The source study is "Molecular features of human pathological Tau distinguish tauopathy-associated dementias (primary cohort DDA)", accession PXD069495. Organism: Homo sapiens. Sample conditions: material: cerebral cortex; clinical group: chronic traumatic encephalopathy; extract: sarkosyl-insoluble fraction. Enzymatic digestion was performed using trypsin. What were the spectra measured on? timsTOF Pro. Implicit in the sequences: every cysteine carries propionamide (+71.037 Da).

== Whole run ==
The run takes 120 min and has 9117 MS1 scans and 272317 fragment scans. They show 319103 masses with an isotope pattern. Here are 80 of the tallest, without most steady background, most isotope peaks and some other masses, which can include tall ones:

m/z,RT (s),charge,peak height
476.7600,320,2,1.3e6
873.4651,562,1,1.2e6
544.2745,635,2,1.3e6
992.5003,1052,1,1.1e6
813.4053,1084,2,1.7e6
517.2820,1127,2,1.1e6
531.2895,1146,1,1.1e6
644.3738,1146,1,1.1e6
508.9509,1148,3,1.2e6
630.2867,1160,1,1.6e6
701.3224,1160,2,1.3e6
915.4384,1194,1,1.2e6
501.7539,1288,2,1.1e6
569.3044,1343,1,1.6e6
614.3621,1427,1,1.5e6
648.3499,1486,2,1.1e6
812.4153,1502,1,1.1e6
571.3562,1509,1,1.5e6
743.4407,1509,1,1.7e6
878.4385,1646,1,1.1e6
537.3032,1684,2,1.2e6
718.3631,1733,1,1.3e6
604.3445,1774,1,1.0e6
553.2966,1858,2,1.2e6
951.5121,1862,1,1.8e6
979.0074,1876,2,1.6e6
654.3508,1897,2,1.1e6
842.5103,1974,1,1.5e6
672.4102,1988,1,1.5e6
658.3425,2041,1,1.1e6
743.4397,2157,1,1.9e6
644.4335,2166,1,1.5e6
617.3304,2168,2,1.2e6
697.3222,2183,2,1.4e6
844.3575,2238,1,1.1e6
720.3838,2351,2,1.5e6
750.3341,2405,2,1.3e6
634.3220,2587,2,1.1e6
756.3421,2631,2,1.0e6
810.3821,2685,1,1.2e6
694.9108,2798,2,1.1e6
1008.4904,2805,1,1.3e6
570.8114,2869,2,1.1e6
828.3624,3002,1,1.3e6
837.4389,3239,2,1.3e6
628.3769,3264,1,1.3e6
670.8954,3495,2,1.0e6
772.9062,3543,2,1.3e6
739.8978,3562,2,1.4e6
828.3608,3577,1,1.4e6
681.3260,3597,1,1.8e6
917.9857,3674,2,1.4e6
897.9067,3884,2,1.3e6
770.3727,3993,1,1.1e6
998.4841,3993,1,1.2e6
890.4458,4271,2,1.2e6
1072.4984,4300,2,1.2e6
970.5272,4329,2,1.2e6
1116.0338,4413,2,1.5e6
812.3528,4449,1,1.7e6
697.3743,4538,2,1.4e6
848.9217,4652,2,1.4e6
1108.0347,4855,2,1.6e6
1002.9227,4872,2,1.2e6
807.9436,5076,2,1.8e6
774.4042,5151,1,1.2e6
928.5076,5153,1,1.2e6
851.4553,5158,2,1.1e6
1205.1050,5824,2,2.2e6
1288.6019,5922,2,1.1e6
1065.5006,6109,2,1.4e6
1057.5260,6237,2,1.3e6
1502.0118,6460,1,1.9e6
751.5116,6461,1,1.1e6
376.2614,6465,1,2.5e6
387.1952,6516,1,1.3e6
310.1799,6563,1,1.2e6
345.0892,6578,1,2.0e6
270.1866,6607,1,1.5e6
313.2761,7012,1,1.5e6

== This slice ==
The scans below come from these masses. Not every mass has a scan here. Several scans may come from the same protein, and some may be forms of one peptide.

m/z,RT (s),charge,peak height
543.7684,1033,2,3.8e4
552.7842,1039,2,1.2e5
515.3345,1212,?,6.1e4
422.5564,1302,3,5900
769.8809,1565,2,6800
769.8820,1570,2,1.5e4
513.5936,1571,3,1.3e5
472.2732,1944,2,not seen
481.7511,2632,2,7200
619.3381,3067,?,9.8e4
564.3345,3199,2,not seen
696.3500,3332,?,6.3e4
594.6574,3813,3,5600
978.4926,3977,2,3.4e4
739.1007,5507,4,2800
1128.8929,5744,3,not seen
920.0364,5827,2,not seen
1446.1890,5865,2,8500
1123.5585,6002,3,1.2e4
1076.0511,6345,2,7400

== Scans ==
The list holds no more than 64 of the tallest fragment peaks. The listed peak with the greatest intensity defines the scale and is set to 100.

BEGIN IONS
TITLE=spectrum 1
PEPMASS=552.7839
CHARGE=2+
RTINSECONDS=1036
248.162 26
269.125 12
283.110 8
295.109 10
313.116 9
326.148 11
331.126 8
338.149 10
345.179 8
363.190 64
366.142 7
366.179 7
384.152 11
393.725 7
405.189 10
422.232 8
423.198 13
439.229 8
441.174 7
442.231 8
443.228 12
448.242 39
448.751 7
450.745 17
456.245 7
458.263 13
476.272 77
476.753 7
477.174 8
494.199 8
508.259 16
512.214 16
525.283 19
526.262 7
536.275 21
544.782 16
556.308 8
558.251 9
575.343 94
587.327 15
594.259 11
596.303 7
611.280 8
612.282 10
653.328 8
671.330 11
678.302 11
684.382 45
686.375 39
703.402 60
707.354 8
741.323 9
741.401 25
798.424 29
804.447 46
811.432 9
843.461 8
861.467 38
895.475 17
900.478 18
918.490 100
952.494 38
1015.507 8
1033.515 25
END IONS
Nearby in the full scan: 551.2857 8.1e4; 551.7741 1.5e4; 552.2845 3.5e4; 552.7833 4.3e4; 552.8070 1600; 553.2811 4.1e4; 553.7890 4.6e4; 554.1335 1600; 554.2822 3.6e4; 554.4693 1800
Matches: {"ADGGTQVIDTK": "confident, 99%"}
Ion assignments:
* 248.16 = y2
* 331.13 = internal DGGT
* 345.18 = y3-H2O
* 363.19 = y3
* 384.15 = b5-H2O
* 393.73 = y7-H2O 2+
* 422.23 = y8-H2O 2+
* 450.75 = y9-H2O 2+
* 456.25 = internal QVID
* 458.26 = y4-H2O
* 476.27 = y4
* 508.26 = y10-H2O 2+
* 512.21 = b6-H2O
* 575.34 = y5
* 611.28 = b7-H2O
* 686.38 = y6-NH3
* 703.40 = y6
* 804.45 = y7
* 843.46 = y8-H2O
* 861.47 = y8
* 900.48 = y9-H2O
* 918.49 = y9
* 1015.51 = y10-H2O
* 1033.52 = y10

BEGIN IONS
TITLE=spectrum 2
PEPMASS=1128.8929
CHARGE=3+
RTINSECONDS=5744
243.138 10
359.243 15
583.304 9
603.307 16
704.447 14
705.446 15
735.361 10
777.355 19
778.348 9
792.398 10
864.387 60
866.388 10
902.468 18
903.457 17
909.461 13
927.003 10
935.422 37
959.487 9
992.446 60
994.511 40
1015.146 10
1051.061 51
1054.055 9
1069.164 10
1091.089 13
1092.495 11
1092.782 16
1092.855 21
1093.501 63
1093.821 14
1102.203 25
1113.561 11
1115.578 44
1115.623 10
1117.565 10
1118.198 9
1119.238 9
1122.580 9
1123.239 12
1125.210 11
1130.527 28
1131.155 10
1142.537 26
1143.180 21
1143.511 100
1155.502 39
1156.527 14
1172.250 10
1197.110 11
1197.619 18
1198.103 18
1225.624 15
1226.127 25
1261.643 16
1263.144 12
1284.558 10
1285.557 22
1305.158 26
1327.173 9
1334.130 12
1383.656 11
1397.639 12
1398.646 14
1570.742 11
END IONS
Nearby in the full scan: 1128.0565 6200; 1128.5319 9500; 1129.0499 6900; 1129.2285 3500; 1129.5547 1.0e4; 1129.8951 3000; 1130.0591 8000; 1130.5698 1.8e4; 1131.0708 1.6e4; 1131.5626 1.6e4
Matches: {"VLGAHILGPGAGEM[Oxidation]VNEAALALEYGASCEDIAR": "probable, 90%"}
Ion assignments:
* 359.24 = y3
* 603.31 = y5
* 704.45 = b7
* 777.36 = y6
* 864.39 = y7
* 902.47 = b19 2+
* 935.42 = y8
* 992.45 = y9
* 994.51 = b21 2+
* 1051.06 = b22 2+
* 1115.58 = b23 2+
* 1155.50 = y10
* 1197.11 = b24 2+
* 1197.62 = b24 2+ isotope
* 1225.62 = b25 2+
* 1226.13 = b25 2+ isotope
* 1284.56 = y11
* 1397.64 = y12
* 1398.65 = y12 isotope

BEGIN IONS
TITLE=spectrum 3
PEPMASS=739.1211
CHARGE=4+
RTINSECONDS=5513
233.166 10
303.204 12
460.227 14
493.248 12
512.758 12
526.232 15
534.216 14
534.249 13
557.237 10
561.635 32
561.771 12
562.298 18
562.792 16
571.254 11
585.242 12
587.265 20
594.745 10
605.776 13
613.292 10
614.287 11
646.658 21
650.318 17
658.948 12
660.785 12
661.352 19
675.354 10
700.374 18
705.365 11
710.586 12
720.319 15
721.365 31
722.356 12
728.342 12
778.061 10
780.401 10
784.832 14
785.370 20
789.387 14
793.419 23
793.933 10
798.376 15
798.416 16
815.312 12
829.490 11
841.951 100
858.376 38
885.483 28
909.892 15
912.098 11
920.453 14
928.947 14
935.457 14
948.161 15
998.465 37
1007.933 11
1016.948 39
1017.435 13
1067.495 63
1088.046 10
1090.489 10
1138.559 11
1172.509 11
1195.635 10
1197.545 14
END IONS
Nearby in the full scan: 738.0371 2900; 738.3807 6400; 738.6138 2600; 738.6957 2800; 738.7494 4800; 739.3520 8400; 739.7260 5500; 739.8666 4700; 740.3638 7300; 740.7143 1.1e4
Matches: {"AGGAVHIDYNCVPSVIYTHPEVAWVGK": "probable, 90%"}
Ion assignments:
* 303.20 = y3
* 493.25 = b6
* 561.64 = y15 3+
* 562.30 = y10 2+
* 661.35 = internal PSVIYT
* 700.37 = y12 2+
* 721.37 = b8
* 728.34 = b14 2+
* 793.42 = y14 2+
* 841.95 = y15 2+
* 885.48 = y8
* 998.47 = b10
* 1172.51 = b11

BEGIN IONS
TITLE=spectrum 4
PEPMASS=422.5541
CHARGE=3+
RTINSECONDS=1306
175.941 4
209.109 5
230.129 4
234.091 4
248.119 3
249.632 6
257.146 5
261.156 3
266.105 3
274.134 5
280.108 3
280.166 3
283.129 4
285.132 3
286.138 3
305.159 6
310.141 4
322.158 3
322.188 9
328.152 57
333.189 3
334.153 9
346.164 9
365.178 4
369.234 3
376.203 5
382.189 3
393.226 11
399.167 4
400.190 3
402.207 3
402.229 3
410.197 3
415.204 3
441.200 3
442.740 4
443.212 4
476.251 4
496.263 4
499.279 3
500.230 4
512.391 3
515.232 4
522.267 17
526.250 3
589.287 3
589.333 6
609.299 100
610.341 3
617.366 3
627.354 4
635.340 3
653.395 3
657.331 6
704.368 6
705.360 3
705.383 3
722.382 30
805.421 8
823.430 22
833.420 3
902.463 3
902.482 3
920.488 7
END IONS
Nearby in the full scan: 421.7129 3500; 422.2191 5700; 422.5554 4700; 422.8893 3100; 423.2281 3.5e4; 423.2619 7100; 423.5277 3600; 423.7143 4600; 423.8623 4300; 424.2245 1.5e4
Matches: {"HAHPTLSEAFR": "confident, 99%"}
Ion assignments:
* 305.16 = y5 2+
* 322.19 = y2
* 328.15 = b3-H2O
* 346.16 = b3
* 376.20 = y3-NH3
* 393.23 = y3
* 443.21 = b4
* 522.27 = y4
* 526.25 = b5-H2O
* 609.30 = y5
* 704.37 = y6-H2O
* 705.36 = y6-NH3
* 722.38 = y6
* 805.42 = y7-H2O
* 823.43 = y7
* 902.48 = y8-H2O
* 920.49 = y8

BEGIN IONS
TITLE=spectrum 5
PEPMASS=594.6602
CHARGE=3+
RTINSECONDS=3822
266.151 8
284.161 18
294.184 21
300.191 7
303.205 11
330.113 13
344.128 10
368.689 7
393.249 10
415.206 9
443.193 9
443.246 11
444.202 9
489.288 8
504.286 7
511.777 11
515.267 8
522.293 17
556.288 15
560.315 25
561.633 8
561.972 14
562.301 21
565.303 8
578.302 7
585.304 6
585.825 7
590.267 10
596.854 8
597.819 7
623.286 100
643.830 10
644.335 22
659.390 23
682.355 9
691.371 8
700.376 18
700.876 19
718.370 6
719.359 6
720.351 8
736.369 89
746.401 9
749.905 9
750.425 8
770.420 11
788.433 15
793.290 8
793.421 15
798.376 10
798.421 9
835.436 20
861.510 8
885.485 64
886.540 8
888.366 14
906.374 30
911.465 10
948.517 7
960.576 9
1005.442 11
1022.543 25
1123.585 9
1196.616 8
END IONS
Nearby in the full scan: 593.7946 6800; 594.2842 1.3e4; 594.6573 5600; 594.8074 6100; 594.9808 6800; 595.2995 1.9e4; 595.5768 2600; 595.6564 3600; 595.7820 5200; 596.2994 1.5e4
Relative to scan 3, this peptide measures about 1171.50 Da lighter. Shared peaks include that scan's y3, y8, y12 2+, y14 2+ and y15 3+.
Matches: {"VPSVIYTHPEVAWVGK": "confident, 99%"}
Ion assignments:
* 266.15 = b3-H2O
* 284.16 = b3
* 300.19 = internal SVI
* 303.21 = y3
* 443.25 = y8 2+
* 489.29 = y4
* 511.78 = y9 2+
* 515.27 = internal IYTH
* 560.32 = y5
* 561.63 = y15 3+
* 561.97 = y15 3+ isotope
* 562.30 = b10 2+
* 643.83 = y11 2+
* 659.39 = y6
* 682.36 = internal PEVAWV
* 691.37 = y12-H2O 2+
* 700.38 = y12 2+
* 700.88 = y12 2+ isotope
* 749.91 = y13 2+
* 770.42 = y7-H2O
* 788.43 = y7
* 793.42 = y14 2+
* 885.49 = y8
* 1022.54 = y9
* 1123.59 = b10

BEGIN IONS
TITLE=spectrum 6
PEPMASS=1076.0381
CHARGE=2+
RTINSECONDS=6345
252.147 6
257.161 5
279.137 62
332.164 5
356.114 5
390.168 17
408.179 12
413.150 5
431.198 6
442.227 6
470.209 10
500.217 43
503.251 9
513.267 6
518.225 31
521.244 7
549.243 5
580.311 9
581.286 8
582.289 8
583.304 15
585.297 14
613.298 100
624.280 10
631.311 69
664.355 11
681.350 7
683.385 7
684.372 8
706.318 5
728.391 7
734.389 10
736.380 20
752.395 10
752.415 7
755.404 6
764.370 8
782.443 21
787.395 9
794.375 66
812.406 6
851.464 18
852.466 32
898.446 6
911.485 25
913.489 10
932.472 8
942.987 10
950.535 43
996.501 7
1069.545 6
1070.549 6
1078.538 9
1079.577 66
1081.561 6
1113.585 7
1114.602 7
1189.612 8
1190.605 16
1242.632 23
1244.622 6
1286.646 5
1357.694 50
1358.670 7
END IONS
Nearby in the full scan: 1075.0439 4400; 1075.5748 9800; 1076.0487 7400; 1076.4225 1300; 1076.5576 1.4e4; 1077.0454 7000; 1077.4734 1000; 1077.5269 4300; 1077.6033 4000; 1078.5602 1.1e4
Matches: none found

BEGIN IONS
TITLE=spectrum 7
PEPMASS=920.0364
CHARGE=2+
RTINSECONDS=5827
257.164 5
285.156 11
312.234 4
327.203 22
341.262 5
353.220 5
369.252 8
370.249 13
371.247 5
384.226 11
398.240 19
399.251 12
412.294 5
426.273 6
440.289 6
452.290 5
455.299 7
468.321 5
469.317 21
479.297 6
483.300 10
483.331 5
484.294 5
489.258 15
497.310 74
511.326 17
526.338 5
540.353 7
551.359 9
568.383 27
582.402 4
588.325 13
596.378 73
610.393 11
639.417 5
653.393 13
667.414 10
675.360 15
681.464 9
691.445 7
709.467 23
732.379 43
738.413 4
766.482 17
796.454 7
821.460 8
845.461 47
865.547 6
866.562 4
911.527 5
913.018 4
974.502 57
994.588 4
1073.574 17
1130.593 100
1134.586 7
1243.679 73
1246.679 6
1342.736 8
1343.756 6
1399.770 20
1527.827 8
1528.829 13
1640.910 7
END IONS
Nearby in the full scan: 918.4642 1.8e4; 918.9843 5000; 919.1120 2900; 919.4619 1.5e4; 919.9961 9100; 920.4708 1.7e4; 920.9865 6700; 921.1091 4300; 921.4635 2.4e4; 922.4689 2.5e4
Matches: {"VVIGAGVIGVELGSVWQR": "confident, 99%"}
Ion assignments:
* 285.16 = internal GAGV
* 327.20 = internal GVIG
* 369.25 = b4
* 412.29 = a5
* 440.29 = b5
* 479.30 = b6-H2O
* 489.26 = y3
* 497.31 = b6
* 568.38 = a7
* 588.33 = y4
* 596.38 = b7
* 675.36 = y5
* 681.46 = a8
* 691.45 = b8-H2O
* 709.47 = b8
* 732.38 = y6
* 766.48 = b9
* 845.46 = y7
* 865.55 = b10
* 911.53 = precursor-NH3 2+
* 974.50 = y8
* 994.59 = b11
* 1073.57 = y9
* 1130.59 = y10
* 1243.68 = y11
* 1342.74 = y12
* 1399.77 = y13
* 1527.83 = y15
* 1528.83 = y15 isotope
* 1640.91 = y16

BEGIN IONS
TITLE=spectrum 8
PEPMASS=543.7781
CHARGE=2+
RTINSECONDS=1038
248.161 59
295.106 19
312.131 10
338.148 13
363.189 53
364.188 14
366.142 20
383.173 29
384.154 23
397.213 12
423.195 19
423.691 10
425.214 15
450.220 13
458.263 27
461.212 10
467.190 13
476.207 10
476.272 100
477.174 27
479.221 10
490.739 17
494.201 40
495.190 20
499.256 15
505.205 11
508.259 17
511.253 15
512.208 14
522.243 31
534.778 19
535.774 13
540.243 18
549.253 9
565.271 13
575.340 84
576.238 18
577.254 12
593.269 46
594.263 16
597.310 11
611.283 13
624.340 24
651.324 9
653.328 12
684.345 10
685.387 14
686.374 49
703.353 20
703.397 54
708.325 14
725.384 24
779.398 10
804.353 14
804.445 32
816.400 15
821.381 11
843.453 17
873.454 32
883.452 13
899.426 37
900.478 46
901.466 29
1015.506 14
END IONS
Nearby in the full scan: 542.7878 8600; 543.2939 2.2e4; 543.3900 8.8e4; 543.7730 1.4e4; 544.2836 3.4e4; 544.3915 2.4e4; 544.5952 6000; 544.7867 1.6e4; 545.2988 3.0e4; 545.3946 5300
Against scan 1, this peptide measures about 18.01 Da lighter. The peaks in common include scan 1's y2, y3, y4, y5 and y6. Moved by the same mass: that scan's y8 to 843.45, y9 to 900.48, y10 to 1015.51.
Matches: {"ADGGT[Dehydrated]QVIDTK": "possible, 60%", "AD[Dehydrated]GGTQVIDTK": "unlikely, 5%", "something else": "unlikely, 35%"}
These differ only in where the modification sits.
Ion assignments (best match):
* 248.16 = y2
* 363.19 = y3
* 366.14 = b5-H2O
* 384.15 = b5
* 458.26 = y4-H2O
* 476.27 = y4
* 494.20 = b6-H2O
* 495.19 = b6-NH3
* 499.26 = y10-H2O 2+
* 508.26 = y10 2+
* 512.21 = b6
* 534.78 = precursor-H2O 2+
* 575.34 = y5
* 593.27 = b7-H2O
* 594.26 = b7-NH3
* 611.28 = b7
* 685.39 = y6-H2O
* 686.37 = y6-NH3
* 703.40 = y6
* 821.38 = b9-H2O
* 843.45 = y8
* 883.45 = y9-NH3
* 900.48 = y9
* 1015.51 = y10

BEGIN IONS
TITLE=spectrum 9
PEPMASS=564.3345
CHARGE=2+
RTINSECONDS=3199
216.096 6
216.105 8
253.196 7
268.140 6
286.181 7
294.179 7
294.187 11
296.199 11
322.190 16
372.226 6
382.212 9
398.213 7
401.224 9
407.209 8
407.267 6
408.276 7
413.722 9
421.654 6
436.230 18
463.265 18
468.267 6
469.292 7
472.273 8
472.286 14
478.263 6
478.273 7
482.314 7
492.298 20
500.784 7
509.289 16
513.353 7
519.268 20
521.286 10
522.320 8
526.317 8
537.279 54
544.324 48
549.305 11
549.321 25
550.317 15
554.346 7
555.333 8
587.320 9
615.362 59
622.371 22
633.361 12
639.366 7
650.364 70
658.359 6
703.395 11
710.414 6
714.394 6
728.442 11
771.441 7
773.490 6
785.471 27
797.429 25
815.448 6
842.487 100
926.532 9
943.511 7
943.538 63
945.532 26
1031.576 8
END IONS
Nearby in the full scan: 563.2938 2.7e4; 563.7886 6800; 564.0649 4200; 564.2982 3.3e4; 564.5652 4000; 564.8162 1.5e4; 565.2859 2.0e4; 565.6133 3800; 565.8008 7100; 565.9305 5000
Matches: {"ALTGGIAHLFK": "confident, 99%"}
Ion assignments:
* 286.18 = b3
* 294.18 = y2
* 322.19 = internal IAH
* 382.21 = b5-H2O
* 407.27 = y3
* 463.27 = y9-H2O 2+
* 472.27 = y9 2+
* 526.32 = y4-H2O
* 544.32 = y4
* 555.33 = precursor-H2O 2+
* 615.36 = y5
* 703.40 = b8-H2O
* 728.44 = y6
* 785.47 = y7
* 842.49 = y8
* 943.54 = y9

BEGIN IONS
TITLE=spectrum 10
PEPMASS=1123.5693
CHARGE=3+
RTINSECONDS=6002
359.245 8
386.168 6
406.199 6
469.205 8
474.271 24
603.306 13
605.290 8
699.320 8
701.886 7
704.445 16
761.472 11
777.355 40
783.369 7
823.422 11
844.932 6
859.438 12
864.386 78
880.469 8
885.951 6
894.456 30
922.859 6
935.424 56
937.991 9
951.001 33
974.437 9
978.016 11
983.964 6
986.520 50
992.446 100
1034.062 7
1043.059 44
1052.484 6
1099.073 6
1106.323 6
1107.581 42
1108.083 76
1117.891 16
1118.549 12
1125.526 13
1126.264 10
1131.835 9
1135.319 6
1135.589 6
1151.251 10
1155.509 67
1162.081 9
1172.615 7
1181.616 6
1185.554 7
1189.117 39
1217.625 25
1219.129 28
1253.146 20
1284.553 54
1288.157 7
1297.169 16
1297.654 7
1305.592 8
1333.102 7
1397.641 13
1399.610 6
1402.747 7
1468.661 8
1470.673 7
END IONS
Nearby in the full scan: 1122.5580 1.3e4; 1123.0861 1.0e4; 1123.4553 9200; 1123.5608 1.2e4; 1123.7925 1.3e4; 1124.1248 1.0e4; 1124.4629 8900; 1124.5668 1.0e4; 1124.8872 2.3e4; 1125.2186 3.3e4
Compared with scan 2, the neutral mass is about 15.97 Da lighter. Shared peaks include that scan's y5, y6, y7, y8, y9, y10, y11 and y12. Shifted by that mass, divided by the ion's charge: that scan's b21 2+ to 986.52, b22 2+ to 1043.06, b23 2+ to 1107.58, b24 2+ to 1189.12, b25 2+ to 1217.63.
Matches: {"VLGAHILGPGAGEMVNEAALALEYGASCEDIAR": "confident, 99%"}
Ion assignments:
* 359.25 = y3
* 386.17 = internal NEAA
* 406.20 = internal LEY
* 474.27 = y4
* 603.31 = y5
* 699.32 = y12 2+
* 701.89 = b15 2+
* 704.45 = b7
* 761.47 = b8
* 777.36 = y6
* 823.42 = b17 2+
* 864.39 = y7
* 885.95 = b19-NH3 2+
* 894.46 = b19 2+
* 935.42 = y8
* 951.00 = b20 2+
* 974.44 = y9-H2O
* 978.02 = b21-NH3 2+
* 983.96 = y18 2+
* 986.52 = b21 2+
* 992.45 = y9
* 1034.06 = b22-H2O 2+
* 1043.06 = b22 2+
* 1099.07 = b23-NH3 2+
* 1107.58 = b23 2+
* 1108.08 = b23 2+ isotope
* 1117.89 = precursor-NH3 3+
* 1155.51 = y10
* 1189.12 = b24 2+
* 1217.63 = b25 2+
* 1253.15 = b26 2+
* 1284.55 = y11
* 1288.16 = b27-NH3 2+
* 1333.10 = y26 2+
* 1397.64 = y12
* 1402.75 = b15
* 1468.66 = y13

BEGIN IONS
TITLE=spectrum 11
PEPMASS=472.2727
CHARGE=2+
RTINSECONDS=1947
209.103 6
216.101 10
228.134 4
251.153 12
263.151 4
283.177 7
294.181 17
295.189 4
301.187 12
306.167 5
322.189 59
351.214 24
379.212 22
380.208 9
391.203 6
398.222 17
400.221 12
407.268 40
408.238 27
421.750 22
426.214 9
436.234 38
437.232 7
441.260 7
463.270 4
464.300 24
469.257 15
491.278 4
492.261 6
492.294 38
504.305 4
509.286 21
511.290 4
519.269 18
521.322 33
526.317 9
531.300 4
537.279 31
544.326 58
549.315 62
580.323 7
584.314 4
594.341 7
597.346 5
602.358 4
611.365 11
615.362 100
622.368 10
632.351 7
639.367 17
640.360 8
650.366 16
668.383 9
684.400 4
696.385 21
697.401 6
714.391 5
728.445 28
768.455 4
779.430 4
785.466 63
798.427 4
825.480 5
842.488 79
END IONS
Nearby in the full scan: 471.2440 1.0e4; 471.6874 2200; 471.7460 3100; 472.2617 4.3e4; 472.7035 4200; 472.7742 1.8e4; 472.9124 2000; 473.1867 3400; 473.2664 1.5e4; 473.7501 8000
Relative to scan 9, this peptide measures about 184.12 Da lighter. Shared peaks include scan 9's y2, y3, y4, y5, y6, y7 and y8.
Matches: {"TGGIAHLFK": "confident, 99%"}
Ion assignments:
* 209.10 = internal AH
* 216.10 = b3
* 228.13 = internal GGI
* 251.15 = internal HL
* 294.18 = y2
* 322.19 = internal IAH
* 379.21 = internal GIAH
* 398.22 = internal HLF
* 400.22 = b5
* 407.27 = y3
* 421.75 = y8 2+
* 463.27 = precursor-H2O 2+
* 469.26 = internal AHLF
* 509.29 = a6
* 519.27 = b6-H2O
* 526.32 = y4-H2O
* 537.28 = b6
* 544.33 = y4
* 615.36 = y5
* 622.37 = a7
* 632.35 = b7-H2O
* 650.37 = b7
* 728.45 = y6
* 768.46 = y7-NH3
* 779.43 = b8-H2O
* 785.47 = y7
* 842.49 = y8

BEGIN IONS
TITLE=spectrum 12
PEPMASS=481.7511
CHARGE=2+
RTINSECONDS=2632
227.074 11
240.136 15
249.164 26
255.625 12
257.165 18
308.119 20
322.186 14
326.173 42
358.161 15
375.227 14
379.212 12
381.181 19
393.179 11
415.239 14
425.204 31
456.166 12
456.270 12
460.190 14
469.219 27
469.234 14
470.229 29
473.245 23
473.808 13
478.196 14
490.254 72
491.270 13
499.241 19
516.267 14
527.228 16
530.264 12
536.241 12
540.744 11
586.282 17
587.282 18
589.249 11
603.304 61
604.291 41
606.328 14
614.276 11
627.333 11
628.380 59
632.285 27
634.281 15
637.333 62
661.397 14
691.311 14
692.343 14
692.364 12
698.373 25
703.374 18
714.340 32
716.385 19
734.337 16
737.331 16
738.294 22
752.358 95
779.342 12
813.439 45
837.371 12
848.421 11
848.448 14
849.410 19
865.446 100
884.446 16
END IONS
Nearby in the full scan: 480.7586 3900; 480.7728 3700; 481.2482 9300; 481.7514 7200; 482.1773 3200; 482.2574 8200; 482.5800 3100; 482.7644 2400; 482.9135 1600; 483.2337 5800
Matches: {"PLDFGGTQK": "confident, 99%"}
Ion assignments:
* 257.17 = y2-H2O
* 326.17 = b3
* 473.25 = b4
* 490.25 = y5
* 530.26 = b5
* 587.28 = b6
* 637.33 = y6
* 734.34 = y7-H2O
* 752.36 = y7
* 848.42 = y8-NH3
* 865.45 = y8

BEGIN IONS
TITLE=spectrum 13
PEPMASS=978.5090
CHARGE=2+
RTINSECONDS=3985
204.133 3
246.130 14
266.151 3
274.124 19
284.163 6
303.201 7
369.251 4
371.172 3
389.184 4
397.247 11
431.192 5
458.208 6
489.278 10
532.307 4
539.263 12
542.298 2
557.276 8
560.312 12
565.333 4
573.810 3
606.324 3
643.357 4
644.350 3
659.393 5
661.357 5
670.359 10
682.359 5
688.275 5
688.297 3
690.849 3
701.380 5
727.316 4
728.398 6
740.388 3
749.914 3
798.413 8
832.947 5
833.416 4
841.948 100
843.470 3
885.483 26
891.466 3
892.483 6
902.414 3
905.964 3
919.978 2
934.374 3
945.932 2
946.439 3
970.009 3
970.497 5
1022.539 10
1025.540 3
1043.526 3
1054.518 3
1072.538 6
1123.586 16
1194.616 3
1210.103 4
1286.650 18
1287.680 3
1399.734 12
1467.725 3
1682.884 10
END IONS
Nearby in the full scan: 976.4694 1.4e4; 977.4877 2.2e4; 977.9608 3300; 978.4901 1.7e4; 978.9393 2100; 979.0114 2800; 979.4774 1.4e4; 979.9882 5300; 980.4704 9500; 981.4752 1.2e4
Compared with scan 5, the neutral mass is about 174.04 Da heavier. The peaks in common include that scan's y3, y4, y5, y6, y8, y9 and y13 2+. Shifted by that mass: that scan's b3 to 458.21 (b4 here).
Matches: {"CVPSVIYTHPEVAWVGK": "confident, 99%"}
Ion assignments:
* 204.13 = y2
* 246.13 = a2
* 274.12 = b2
* 303.20 = y3
* 371.17 = b3
* 397.25 = internal PSVI
* 458.21 = b4
* 489.28 = y4
* 539.26 = b5-H2O
* 557.28 = b5
* 560.31 = y5
* 659.39 = y6
* 661.36 = internal PSVIYT
* 670.36 = b6
* 682.36 = internal PEVAWV
* 749.91 = y13 2+
* 832.95 = y15-H2O 2+
* 833.42 = b7
* 841.95 = y15 2+
* 885.48 = y8
* 891.47 = y16 2+
* 970.01 = precursor-NH3 2+
* 1022.54 = y9
* 1123.59 = y10
* 1286.65 = y11
* 1399.73 = y12
* 1467.73 = b13
* 1682.88 = y15

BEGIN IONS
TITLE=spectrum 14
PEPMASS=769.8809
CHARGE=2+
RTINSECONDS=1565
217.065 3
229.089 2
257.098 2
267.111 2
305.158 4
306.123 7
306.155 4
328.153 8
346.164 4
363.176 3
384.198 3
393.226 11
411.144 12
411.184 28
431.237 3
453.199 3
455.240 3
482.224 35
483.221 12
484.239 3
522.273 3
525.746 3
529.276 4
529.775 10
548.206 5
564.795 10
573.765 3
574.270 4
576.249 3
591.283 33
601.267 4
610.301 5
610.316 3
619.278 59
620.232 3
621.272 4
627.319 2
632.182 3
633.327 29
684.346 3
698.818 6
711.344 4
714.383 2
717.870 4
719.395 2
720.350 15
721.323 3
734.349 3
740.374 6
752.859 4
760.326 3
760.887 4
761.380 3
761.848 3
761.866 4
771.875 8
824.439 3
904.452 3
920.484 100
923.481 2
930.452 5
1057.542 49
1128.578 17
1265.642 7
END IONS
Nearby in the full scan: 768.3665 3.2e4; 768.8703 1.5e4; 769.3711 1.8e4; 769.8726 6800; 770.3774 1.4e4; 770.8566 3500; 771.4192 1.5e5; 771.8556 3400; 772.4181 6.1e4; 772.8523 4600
Against scan 4, this peptide measures about 273.11 Da heavier. Recurring here: that scan's y3, y4 and y8. Moved by the same mass: that scan's b3 to 619.28 (b5 here).
Matches: {"VCHAHPTLSEAFR": "confident, 99%"}
Ion assignments:
* 305.16 = y2-NH3
* 306.16 = internal AHP
* 346.16 = internal HAH
* 393.23 = y3
* 411.18 = b3
* 482.22 = b4
* 522.27 = y4
* 529.28 = y9 2+
* 564.80 = y10 2+
* 573.77 = b10 2+
* 591.28 = y5-H2O
* 601.27 = b5-H2O
* 619.28 = b5
* 633.33 = y11 2+
* 711.34 = y12-H2O 2+
* 720.35 = y12 2+
* 760.89 = precursor-H2O 2+
* 761.38 = precursor-NH3 2+
* 920.48 = y8
* 930.45 = b8
* 1057.54 = y9
* 1128.58 = y10
* 1265.64 = y11

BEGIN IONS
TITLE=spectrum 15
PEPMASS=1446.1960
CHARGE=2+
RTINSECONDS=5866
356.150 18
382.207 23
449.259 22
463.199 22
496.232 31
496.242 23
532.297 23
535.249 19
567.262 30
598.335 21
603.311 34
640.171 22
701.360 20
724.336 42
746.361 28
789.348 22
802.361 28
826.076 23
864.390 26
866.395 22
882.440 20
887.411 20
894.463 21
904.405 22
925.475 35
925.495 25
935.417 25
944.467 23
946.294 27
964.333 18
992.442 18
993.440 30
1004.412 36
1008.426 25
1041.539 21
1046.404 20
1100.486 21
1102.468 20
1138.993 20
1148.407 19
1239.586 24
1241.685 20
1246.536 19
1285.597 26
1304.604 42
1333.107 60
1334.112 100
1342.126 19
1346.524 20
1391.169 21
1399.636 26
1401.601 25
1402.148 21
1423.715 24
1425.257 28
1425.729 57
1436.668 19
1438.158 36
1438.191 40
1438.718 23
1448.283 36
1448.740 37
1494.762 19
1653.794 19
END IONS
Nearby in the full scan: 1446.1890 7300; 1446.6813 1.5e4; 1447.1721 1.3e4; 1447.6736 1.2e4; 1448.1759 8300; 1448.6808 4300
Against scan 10, this peptide measures about 477.31 Da lighter. The peaks in common include that scan's y5, y7, y8, y9 and y26 2+.
Matches: {"ILGPGAGEMVNEAALALEYGASCEDIAR": "likely, 75%", "something else": "unlikely, 25%"}
Ion assignments:
* 603.31 = y5
* 864.39 = y7
* 925.48 = b10
* 935.42 = y8
* 992.44 = y9
* 1239.59 = b13
* 1304.60 = y25 2+
* 1333.11 = y26 2+
* 1423.72 = b15
* 1494.76 = b16

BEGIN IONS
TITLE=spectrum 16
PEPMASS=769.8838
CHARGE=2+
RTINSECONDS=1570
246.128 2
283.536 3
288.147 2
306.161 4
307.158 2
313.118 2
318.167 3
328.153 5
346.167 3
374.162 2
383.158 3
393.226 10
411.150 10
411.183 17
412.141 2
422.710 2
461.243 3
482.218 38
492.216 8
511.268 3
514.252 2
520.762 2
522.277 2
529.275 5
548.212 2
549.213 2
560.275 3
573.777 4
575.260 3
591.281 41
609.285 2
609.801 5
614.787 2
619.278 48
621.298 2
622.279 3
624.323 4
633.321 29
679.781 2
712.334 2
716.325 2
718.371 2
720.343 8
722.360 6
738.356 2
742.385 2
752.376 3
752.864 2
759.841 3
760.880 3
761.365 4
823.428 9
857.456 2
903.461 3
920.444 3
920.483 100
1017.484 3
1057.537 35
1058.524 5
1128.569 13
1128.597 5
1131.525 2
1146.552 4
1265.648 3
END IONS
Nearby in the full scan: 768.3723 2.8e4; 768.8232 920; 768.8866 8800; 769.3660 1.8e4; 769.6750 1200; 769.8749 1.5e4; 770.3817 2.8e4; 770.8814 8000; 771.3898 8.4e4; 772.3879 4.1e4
Same precursor as scan 14 and at about the same time. The peaks in common include that scan's y4, y8, y9, y9 2+, y10, y11, y11 2+ and y12 2+.
Matches: {"VCHAHPTLSEAFR": "confident, 99%"}
Ion assignments:
* 246.13 = a2
* 393.23 = y3
* 411.18 = b3
* 482.22 = b4
* 520.76 = y9-NH3 2+
* 522.28 = y4
* 529.28 = y9 2+
* 573.78 = b10 2+
* 591.28 = y5-H2O
* 609.29 = b11 2+
* 619.28 = b5
* 624.32 = y11-H2O 2+
* 633.32 = y11 2+
* 716.33 = b6
* 720.34 = y12 2+
* 760.88 = precursor-H2O 2+
* 761.37 = precursor-NH3 2+
* 823.43 = y7
* 903.46 = y8-NH3
* 920.48 = y8
* 1017.48 = b9
* 1057.54 = y9
* 1128.57 = y10
* 1146.55 = b10
* 1265.65 = y11

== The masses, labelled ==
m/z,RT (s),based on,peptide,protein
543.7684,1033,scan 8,ADGGT[Dehydrated]QVIDTK (uncertain),"DLD, if the peptide is right"
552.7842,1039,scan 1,ADGGTQVIDTK,DLD
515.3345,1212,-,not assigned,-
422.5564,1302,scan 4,HAHPTLSEAFR,DLD
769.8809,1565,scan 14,VCHAHPTLSEAFR,DLD
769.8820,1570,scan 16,VCHAHPTLSEAFR,DLD
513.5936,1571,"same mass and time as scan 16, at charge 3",VCHAHPTLSEAFR,DLD
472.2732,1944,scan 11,TGGIAHLFK,DLD
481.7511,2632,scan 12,PLDFGGTQK,HEXB
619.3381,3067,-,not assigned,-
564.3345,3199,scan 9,ALTGGIAHLFK,DLD
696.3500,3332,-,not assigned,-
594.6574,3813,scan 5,VPSVIYTHPEVAWVGK,DLD
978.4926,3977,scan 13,CVPSVIYTHPEVAWVGK,DLD
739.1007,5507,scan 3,AGGAVHIDYNCVPSVIYTHPEVAWVGK,DLD
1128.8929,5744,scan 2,VLGAHILGPGAGEM[Oxidation]VNEAALALEYGASCEDIAR,DLD
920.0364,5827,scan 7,VVIGAGVIGVELGSVWQR,DLD
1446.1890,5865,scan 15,ILGPGAGEMVNEAALALEYGASCEDIAR (uncertain),"DLD, if the peptide is right"
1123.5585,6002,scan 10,VLGAHILGPGAGEMVNEAALALEYGASCEDIAR,DLD
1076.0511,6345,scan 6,not assigned,-

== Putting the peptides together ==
- Scans 1, 2, 3, 4, 5, 7, 9, 10, 11, 13, 14 and 16: 10 peptides of Dihydrolipoyl dehydrogenase, mitochondrial (DLD, P09622). These scans cover residues 133-143, 167-177, 217-234, 378-404 and 450-495 of its 509 residues. Scans 8 and 15 may belong here too.